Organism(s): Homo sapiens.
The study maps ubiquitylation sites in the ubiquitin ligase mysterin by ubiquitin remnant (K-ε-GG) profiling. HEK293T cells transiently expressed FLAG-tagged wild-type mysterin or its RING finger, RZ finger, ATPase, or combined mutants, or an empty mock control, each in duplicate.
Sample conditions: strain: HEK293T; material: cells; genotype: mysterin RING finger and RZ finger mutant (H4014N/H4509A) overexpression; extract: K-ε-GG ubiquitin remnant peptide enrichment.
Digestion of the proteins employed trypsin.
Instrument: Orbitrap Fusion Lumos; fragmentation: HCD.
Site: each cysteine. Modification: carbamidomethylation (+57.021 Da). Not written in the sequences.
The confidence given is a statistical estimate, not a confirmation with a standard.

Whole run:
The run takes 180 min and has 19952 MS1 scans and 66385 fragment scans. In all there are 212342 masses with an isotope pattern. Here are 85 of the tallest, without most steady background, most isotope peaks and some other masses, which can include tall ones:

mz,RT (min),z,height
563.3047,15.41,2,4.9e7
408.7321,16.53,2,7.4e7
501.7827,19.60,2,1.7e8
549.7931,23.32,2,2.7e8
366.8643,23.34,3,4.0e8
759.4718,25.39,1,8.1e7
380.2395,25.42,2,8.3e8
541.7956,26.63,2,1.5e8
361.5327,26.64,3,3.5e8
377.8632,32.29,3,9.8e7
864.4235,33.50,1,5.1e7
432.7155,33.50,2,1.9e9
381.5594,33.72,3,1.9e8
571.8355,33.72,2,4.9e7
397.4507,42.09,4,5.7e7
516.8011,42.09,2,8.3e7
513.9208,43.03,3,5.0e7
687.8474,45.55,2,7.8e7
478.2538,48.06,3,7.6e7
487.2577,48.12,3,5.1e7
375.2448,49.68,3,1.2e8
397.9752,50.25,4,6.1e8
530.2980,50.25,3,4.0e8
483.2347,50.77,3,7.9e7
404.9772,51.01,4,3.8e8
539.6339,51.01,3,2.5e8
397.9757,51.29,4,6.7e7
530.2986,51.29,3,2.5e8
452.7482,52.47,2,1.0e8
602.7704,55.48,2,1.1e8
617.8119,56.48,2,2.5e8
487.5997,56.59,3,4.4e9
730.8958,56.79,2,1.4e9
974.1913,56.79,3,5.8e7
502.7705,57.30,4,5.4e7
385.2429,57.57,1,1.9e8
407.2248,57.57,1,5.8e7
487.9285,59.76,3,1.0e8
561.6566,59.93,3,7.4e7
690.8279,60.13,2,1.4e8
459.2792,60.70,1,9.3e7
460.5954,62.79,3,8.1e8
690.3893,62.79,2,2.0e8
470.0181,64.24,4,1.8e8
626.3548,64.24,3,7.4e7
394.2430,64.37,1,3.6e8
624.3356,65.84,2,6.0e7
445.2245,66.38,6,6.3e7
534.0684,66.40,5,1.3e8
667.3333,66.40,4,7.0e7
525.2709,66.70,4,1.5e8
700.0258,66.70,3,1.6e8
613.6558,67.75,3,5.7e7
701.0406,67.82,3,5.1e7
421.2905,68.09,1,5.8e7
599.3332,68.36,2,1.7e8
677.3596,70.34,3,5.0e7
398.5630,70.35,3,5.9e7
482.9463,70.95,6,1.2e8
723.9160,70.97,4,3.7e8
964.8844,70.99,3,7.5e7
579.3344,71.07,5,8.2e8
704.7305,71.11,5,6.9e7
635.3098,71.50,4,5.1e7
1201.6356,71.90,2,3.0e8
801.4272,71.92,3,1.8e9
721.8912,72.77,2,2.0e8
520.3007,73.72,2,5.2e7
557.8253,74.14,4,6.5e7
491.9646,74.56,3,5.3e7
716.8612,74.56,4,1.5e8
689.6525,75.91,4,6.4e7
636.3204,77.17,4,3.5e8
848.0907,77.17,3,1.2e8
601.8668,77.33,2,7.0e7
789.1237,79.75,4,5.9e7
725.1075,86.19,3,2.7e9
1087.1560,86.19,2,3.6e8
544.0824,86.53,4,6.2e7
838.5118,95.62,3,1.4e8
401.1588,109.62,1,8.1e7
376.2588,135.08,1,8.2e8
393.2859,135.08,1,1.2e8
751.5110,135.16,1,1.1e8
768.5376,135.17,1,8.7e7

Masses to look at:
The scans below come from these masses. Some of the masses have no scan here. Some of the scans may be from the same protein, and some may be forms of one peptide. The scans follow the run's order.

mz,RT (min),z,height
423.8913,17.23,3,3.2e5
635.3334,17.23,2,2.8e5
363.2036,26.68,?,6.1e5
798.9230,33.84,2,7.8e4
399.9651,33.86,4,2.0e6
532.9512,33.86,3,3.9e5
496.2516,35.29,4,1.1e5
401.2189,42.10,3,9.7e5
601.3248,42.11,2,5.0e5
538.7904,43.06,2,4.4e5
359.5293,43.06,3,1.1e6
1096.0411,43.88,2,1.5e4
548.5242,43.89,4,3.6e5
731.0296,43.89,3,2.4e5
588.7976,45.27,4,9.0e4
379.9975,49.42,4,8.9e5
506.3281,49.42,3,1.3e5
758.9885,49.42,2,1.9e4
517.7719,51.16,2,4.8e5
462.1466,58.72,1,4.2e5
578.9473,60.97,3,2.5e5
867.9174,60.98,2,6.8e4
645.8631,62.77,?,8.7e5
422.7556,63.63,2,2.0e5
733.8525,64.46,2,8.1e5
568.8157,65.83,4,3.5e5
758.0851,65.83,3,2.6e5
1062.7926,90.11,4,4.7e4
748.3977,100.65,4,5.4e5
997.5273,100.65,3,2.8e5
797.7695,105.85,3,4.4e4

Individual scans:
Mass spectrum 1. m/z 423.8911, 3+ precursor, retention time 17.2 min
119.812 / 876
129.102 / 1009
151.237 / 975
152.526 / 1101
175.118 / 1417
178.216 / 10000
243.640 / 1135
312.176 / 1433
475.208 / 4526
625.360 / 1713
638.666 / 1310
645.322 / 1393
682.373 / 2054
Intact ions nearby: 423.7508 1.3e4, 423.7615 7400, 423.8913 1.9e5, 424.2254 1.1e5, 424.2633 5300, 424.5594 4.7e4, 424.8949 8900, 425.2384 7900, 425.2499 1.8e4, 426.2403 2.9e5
Best candidate: RTGCIGAK(+114.04)HR (prob. 99%)
Assignments: 475.208: b(4); 682.373: y(5); 625.360: y(4); 312.176: y(2); 175.118: y(1); 645.322: b(6)

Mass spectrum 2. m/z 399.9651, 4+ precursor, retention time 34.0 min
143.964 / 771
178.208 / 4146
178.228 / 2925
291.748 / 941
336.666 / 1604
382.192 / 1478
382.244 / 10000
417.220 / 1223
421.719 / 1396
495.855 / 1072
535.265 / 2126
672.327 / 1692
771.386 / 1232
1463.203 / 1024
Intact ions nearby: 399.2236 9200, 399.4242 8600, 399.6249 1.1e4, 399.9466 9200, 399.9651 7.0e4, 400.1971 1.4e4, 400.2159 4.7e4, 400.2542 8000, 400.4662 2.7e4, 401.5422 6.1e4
Best candidate: RNEK(+114.04)IAVHCTVR (prob. 90%)
Assignments: 535.265: y(4); 672.327: y(5); 336.666: y(5)^2+; 421.719: y(7)^2+; 771.386: y(6)

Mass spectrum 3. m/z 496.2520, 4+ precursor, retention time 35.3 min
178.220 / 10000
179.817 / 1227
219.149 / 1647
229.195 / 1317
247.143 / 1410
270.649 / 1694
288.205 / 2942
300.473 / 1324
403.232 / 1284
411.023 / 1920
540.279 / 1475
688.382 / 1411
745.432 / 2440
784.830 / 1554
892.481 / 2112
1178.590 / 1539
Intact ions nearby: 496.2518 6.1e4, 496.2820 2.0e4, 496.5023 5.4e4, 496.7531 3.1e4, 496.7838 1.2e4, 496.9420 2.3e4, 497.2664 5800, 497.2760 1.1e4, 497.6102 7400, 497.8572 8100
Best candidate: REEK(+114.04)YEKEVHHDIR (prob. 30%); or REEKYEK(+114.04)EVHHDIR (prob. 25%)
The peaks do not settle the modification site.
Assignments, assuming the first: 288.205: y(2); 270.649: y(4)^2+; 540.279: y(4); 403.232: y(3)

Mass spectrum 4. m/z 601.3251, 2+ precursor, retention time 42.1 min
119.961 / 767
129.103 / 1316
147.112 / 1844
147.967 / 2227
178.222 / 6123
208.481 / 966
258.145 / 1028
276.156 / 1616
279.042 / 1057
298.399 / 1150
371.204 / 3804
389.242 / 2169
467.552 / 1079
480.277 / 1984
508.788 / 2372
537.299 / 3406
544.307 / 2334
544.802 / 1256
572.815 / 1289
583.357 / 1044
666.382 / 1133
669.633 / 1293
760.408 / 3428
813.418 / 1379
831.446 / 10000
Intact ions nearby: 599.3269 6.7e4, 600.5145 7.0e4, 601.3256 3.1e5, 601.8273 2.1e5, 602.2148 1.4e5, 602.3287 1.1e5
Best candidate: GAK(+114.04)AEEILEK (prob. 99%)
Assignments: 831.446: y(7); 371.204: b(3); 760.408: y(6); 537.299: y(8)^2+; 389.242: y(3); 147.112: y(1); 276.156: y(2); 813.418: b(7); 129.103: y(1)-H2O; 572.815: y(9)^2+; 258.145: y(2)-H2O

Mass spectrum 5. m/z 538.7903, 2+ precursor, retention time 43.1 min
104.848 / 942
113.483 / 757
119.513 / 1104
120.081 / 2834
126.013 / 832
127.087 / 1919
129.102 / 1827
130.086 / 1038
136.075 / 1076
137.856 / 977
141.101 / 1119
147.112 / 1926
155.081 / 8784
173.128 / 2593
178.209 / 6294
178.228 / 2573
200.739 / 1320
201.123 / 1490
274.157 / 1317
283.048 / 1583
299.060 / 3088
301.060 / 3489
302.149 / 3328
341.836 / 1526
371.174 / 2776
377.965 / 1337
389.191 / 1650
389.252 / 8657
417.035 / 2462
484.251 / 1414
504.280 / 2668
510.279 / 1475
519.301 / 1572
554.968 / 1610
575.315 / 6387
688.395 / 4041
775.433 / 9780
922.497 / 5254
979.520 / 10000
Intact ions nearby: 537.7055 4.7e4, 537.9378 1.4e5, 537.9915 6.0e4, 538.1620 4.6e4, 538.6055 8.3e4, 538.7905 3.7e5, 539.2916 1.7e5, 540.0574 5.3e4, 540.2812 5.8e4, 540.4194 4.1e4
Best candidate: PGFSIADK(+114.04)K (prob. 99%)
Assignments: 979.520: y(8); 775.433: y(6); 155.081: b(2); 389.252: y(2); 575.315: y(4); 922.497: y(7); 688.395: y(5); 302.149: b(3); 120.081: imm(F); 371.174: b(4)-H2O; 504.280: y(3); 173.128: int. SI-CO; 147.112: y(1); 127.087: a(2); 129.102: y(1)-H2O; 201.123: int. SI; 484.251: b(5)-H2O; 274.157: a(3); 130.086: y(1)-NH3

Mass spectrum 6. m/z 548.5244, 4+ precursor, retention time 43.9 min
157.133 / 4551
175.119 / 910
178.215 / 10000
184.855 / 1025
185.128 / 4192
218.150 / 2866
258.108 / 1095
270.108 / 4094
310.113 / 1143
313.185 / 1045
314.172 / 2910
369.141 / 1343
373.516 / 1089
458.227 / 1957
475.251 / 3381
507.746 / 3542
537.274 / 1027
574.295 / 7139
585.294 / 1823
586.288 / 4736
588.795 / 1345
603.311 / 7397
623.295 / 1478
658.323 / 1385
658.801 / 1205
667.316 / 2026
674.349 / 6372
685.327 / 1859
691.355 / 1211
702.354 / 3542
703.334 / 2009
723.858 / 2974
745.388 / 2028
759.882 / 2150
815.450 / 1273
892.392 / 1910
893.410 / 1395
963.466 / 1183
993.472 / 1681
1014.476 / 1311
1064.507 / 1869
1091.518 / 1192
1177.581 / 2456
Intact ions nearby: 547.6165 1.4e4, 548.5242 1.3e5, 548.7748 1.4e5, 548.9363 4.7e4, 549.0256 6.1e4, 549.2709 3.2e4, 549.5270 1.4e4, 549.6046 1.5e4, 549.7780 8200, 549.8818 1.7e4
Best candidate: LAELQAK(+114.04)HGDPGDAAQQEAK (prob. 90%)
Assignments: 603.311: y(5); 674.349: y(6); 586.288: y(5)-NH3; 157.133: a(2); 185.128: b(2); 270.108: int. GDP; 507.746: y(10)^2+; 475.251: y(4); 723.858: b(13)^2+; 314.172: b(3); 218.150: y(2); 1177.581: b(10); 745.388: y(7); 458.227: y(4)-NH3; 585.294: y(5)-H2O; 1014.476: y(10); 310.113: int. HGD; 258.108: int. QE; 313.185: int. LQA

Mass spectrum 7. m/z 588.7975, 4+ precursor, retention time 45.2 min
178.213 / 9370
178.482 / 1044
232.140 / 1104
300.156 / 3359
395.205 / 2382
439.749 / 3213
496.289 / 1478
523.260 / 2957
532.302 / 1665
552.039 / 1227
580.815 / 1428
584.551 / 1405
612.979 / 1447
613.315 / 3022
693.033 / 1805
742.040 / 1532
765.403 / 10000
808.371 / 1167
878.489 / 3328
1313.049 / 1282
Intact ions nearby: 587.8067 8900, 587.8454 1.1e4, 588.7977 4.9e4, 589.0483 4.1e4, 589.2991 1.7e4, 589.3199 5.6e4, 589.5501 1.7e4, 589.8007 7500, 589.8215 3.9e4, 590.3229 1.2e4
Best candidate: SSKAYYVLSDAAMSLQK(+114.04)YGR (prob. 60%)
Assignments: 765.403: y(5); 878.489: y(6); 439.749: y(6)^2+; 395.205: y(3); 584.551: prec-NH3^4+; 232.140: y(2)

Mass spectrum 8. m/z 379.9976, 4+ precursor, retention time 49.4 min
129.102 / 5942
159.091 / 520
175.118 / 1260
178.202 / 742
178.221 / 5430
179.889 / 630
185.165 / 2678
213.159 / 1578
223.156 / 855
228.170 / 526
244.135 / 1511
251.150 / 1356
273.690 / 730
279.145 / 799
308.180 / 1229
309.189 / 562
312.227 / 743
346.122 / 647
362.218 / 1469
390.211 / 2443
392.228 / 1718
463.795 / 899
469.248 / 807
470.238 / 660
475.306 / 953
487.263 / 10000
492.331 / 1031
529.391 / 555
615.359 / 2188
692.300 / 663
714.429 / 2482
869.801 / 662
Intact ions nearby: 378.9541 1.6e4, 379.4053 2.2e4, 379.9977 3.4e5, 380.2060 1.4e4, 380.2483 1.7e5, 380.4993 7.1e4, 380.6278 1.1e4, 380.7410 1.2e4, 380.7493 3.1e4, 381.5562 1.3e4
Best candidate: KIHLVVLVKPSGAR (prob. 99%)
Assignments: 487.263: y(5); 185.165: int. LV-CO; 714.429: y(7); 390.211: y(4); 615.359: y(6); 213.159: int. LV; 244.135: y(5)^2+; 362.218: b(3)-NH3; 251.150: int. IH; 175.118: y(1); 308.180: y(6)^2+; 492.331: b(4); 475.306: b(4)-NH3; 463.795: y(9)^2+; 223.156: int. IH-CO; 469.248: y(5)-H2O; 312.227: int. LVV; 470.238: y(5)-NH3; 228.170: int. VK

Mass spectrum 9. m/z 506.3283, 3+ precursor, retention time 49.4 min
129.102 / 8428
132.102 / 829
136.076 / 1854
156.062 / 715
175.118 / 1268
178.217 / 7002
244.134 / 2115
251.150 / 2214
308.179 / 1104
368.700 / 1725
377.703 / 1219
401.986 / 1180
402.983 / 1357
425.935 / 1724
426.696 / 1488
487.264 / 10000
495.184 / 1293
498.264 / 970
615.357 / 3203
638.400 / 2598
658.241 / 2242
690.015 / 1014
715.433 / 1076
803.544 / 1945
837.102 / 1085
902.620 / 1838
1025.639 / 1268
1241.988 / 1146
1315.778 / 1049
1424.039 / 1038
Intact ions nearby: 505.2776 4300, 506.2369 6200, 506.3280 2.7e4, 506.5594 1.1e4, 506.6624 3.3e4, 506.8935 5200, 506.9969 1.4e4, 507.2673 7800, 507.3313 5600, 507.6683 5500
The same neutral mass as scan 8, at another charge and at about the same time. Recurring here: scan 8's y(1), y(5), y(5)^2+, y(6) and y(6)^2+.
Best candidate: KIHLVVLVKPSGAR (prob. 90%)
Assignments: 487.264: y(5); 615.357: y(6); 638.400: y(12)^2+; 244.134: y(5)^2+; 803.544: b(7); 902.620: b(8); 425.935: y(12)^3+; 175.118: y(1); 1025.639: y(10); 308.179: y(6)^2+

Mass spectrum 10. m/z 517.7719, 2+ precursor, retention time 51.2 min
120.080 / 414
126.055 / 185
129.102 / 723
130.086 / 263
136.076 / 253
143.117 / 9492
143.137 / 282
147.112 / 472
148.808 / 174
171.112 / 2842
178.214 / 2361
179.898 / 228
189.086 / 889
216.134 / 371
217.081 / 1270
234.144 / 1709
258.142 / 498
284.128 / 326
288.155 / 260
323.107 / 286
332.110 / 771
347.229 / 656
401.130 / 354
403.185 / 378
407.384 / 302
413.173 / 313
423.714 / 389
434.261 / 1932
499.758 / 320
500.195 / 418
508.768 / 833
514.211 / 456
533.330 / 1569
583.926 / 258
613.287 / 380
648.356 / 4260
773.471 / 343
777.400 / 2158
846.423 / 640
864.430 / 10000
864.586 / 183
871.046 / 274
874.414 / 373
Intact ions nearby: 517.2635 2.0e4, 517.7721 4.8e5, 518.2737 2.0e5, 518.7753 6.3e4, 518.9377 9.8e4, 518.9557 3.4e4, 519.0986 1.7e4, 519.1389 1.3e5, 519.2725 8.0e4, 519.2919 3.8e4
Best candidate: GLSEDVSISK (prob. 99%)
Assignments: 864.430: y(8); 143.117: a(2); 648.356: y(6); 171.112: b(2); 777.400: y(7); 434.261: y(4); 234.144: y(2); 533.330: y(5); 217.081: int. SE; 189.086: int. SE-CO; 508.768: prec-H2O^2+; 332.110: int. SED; 129.102: y(1)-H2O; 347.229: y(3); 846.423: y(8)-H2O; 258.142: b(3); 147.112: y(1); 423.714: y(8)-H2O^2+; 216.134: y(2)-H2O; 130.086: y(1)-NH3; 288.155: int. SIS

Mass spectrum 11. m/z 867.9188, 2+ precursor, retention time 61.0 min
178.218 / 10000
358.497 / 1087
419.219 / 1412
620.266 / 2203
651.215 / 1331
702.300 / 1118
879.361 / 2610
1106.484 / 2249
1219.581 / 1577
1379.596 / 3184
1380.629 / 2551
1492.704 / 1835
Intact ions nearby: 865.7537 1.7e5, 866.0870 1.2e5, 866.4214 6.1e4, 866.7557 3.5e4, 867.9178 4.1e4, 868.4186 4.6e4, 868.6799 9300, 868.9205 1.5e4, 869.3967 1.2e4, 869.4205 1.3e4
Best candidate: K(+114.04)LCLNICVGESGDR (prob. 90%)
Assignments: 1379.596: y(12); 879.361: y(8); 1106.484: y(10); 620.266: y(6); 1492.704: y(13); 1219.581: y(11); 702.300: y(7)-NH3

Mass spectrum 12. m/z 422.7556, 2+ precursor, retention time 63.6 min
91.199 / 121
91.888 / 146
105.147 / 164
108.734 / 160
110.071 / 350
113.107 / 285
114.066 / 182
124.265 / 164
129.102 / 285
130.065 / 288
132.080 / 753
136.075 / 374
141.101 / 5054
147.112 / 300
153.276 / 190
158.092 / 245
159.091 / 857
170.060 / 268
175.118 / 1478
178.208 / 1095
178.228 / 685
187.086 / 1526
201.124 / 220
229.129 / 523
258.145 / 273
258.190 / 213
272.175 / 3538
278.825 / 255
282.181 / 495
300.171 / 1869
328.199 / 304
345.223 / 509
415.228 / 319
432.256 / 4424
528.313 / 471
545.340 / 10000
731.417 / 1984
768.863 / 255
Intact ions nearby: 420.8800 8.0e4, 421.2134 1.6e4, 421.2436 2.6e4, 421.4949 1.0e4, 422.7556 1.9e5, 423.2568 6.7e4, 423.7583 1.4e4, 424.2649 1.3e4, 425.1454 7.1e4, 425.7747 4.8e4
Best candidate: LWISVAR (prob. 90%)
Assignments: 545.340: y(5); 432.256: y(4); 272.175: a(2); 731.417: y(6); 300.171: b(2); 175.118: y(1); 159.091: imm(W); 229.129: y(2)-NH3; 345.223: y(3); 528.313: y(5)-NH3; 415.228: y(4)-NH3; 328.199: y(3)-NH3; 258.145: int. SVA; 158.092: y(1)-NH3; 201.124: int. IS

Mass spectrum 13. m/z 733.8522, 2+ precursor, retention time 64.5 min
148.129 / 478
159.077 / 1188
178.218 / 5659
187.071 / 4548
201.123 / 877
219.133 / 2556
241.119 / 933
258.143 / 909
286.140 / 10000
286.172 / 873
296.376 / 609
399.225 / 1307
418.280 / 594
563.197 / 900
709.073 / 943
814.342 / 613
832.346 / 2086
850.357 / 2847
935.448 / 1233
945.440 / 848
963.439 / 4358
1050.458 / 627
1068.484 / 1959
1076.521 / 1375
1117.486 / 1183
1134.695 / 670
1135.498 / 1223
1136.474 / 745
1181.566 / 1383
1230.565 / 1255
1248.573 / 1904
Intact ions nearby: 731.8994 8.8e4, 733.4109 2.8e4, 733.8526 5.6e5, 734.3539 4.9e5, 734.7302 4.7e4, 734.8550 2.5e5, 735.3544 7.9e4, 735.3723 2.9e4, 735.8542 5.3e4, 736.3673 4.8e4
Best candidate: DAVIK(+114.04)CCSSLLS (prob. 90%)
Assignments: 286.140: b(3); 187.071: b(2); 219.133: y(2); 1068.484: y(8); 1248.573: b(10); 1181.566: y(9); 399.225: b(4); 1230.565: b(10)-H2O; 1135.498: b(9); 159.077: a(2); 1117.486: b(9)-H2O; 258.143: a(3); 201.123: y(2)-H2O

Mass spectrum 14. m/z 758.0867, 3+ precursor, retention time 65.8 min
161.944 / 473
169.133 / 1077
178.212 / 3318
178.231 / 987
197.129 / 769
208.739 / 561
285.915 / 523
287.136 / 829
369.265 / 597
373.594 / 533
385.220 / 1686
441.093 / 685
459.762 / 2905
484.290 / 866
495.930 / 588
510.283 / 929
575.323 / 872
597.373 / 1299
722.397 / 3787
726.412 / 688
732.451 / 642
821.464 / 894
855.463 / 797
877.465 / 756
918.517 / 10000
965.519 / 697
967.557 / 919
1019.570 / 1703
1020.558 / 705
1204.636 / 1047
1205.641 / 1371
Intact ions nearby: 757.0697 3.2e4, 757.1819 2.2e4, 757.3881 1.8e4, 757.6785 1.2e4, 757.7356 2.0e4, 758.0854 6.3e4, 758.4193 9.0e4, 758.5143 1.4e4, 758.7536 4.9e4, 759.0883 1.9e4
Best candidate: AAK(+114.04)VLEQLTGQTPVFSK(+114.04)AR (prob. 90%)
Assignments: 918.517: y(7); 722.397: y(5); 459.762: y(7)^2+; 1019.570: y(8); 385.220: b(3); 1205.641: y(10) 13C; 597.373: b(5); 169.133: int. PV-CO; 1204.636: y(10); 510.283: y(8)^2+; 967.557: b(8); 821.464: y(6); 575.323: y(4); 484.290: b(4); 287.136: int. TGQ; 197.129: int. PV; 726.412: b(6)

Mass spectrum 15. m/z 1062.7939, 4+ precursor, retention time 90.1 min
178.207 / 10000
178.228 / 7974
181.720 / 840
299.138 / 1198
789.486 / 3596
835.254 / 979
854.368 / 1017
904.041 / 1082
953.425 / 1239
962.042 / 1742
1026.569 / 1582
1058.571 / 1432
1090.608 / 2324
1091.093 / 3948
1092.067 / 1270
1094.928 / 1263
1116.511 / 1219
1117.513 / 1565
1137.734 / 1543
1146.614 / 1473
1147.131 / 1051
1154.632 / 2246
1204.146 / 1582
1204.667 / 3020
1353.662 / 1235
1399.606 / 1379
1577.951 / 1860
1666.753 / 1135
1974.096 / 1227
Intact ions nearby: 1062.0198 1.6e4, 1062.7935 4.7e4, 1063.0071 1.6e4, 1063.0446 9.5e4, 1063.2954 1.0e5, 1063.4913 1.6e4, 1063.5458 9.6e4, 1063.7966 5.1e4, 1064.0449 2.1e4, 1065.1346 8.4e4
Best candidate: YYPTAEEVYGPEVETIVQEEDTQPLTEPIIKPVK(+114.04)TK (prob. 55%); or YYPTAEEVYGPEVETIVQEEDTQPLTEPIIK(+114.04)PVKTK (prob. 25%)
The peaks do not settle the modification site.
Assignments, assuming the first: 789.486: y(13)^2+; 1090.608: y(18)^2+; 1154.632: y(19)^2+; 1577.951: y(13); 1204.146: y(20)^2+; 1137.734: y(9); 1399.606: b(12); 953.425: b(8); 299.138: a(2); 904.041: y(15)^2+; 854.368: b(7)

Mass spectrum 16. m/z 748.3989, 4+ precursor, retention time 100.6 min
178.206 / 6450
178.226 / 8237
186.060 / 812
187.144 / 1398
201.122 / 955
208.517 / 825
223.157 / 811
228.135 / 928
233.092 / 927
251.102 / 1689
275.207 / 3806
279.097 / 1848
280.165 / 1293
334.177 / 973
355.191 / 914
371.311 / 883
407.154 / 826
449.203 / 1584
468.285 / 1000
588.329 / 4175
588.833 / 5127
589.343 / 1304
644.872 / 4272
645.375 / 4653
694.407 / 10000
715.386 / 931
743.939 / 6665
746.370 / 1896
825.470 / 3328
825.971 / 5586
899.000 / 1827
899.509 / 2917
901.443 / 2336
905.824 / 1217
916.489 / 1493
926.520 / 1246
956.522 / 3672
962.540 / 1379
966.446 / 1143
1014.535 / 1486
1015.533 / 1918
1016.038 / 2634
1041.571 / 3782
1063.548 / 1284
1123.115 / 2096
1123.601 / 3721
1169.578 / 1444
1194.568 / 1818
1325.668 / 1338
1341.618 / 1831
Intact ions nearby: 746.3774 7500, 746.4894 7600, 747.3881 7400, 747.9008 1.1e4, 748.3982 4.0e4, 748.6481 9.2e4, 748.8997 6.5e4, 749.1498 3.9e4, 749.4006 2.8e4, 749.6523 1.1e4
Best candidate: YDPSIGIYGLDFYVVLGRPGFSIADKK (prob. 99%)
Assignments: 694.407: y(13)^2+; 743.939: y(14)^2+; 825.971: y(15)^2+ 13C; 588.833: y(11)^2+ 13C; 645.375: y(12)^2+ 13C; 644.872: y(12)^2+; 588.329: y(11)^2+; 275.207: y(2); 1041.571: y(19)^2+; 956.522: y(17)^2+; 825.470: y(15)^2+; 899.509: y(16)^2+ 13C; 746.370: b(7); 279.097: b(2); 899.000: y(16)^2+; 1194.568: b(11); 251.102: a(2); 449.203: int. YGLD; 1063.548: b(19)^2+; 966.446: b(9); 334.177: int. GIY; 201.122: int. SI

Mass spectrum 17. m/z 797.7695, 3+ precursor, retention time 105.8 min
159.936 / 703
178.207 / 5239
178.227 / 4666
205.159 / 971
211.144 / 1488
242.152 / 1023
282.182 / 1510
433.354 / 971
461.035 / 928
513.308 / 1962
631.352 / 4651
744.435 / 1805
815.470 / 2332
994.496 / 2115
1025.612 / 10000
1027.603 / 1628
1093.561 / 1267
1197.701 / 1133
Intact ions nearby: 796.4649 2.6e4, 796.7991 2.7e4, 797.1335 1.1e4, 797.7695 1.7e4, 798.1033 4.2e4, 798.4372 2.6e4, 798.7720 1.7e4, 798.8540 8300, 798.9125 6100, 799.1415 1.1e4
Best candidate: GIAYVEFVDVSSVPLAIGLTGQR (prob. 90%)
Assignments: 1025.612: y(10); 631.352: y(6); 815.470: y(8); 994.496: b(9); 513.308: y(10)^2+; 744.435: y(7); 282.182: int. PLA; 211.144: int. PL; 1093.561: b(10); 242.152: b(3)

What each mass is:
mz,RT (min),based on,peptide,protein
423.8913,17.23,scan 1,RTGCIGAK(+114.04)HR,RPL11
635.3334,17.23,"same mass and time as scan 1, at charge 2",RTGCIGAK(+114.04)HR,RPL11
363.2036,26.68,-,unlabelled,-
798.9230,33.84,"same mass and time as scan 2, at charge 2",RNEK(+114.04)IAVHCTVR,RPL11
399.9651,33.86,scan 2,RNEK(+114.04)IAVHCTVR,RPL11
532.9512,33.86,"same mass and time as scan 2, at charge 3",RNEK(+114.04)IAVHCTVR,RPL11
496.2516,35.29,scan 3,REEK(+114.04)YEKEVHHDIR (only a guess),"CXADR, if the peptide is right"
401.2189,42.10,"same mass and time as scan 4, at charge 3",GAK(+114.04)AEEILEK,RPL11
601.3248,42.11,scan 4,GAK(+114.04)AEEILEK,RPL11
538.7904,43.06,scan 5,PGFSIADK(+114.04)K,RPL11
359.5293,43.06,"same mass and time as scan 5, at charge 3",PGFSIADK(+114.04)K,RPL11
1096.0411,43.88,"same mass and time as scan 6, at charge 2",LAELQAK(+114.04)HGDPGDAAQQEAK,PDCD5
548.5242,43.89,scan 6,LAELQAK(+114.04)HGDPGDAAQQEAK,PDCD5
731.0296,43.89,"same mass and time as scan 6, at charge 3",LAELQAK(+114.04)HGDPGDAAQQEAK,PDCD5
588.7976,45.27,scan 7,SSKAYYVLSDAAMSLQK(+114.04)YGR (uncertain),"EDRF1, if the peptide is right"
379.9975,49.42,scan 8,KIHLVVLVKPSGAR,CXADR
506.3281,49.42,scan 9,KIHLVVLVKPSGAR,CXADR
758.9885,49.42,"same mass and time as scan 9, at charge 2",KIHLVVLVKPSGAR,CXADR
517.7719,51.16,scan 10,GLSEDVSISK,EFTUD2
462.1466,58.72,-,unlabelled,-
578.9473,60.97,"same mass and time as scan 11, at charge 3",K(+114.04)LCLNICVGESGDR,RPL11
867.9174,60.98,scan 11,K(+114.04)LCLNICVGESGDR,RPL11
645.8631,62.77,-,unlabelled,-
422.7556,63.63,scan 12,LWISVAR,EFTUD2
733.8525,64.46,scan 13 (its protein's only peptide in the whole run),DAVIK(+114.04)CCSSLLS,SFT2D1 (rests on one peptide)
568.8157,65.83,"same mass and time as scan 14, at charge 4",AAK(+114.04)VLEQLTGQTPVFSK(+114.04)AR,RPL11
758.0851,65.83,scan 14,AAK(+114.04)VLEQLTGQTPVFSK(+114.04)AR,RPL11
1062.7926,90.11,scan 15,YYPTAEEVYGPEVETIVQEEDTQPLTEPIIKPVK(+114.04)TK (site uncertain),EFTUD2
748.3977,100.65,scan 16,YDPSIGIYGLDFYVVLGRPGFSIADKK,RPL11
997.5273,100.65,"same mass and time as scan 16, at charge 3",YDPSIGIYGLDFYVVLGRPGFSIADKK,RPL11
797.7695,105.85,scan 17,GIAYVEFVDVSSVPLAIGLTGQR,RBM39

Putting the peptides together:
- Scans 1, 2, 4, 5, 11, 14 and 16: 7 peptides of Large ribosomal subunit protein uL5 (RPL11, P62913). These scans cover residues 19-32, 36-54, 64-85, 119-145 and 147-156 of its 178 residues.
- Scans 10, 12 and 15: 3 peptides of 116 kDa U5 small nuclear ribonucleoprotein component (EFTUD2, Q15029). These scans cover residues 65-100, 530-536 and 942-951 of its 972 residues.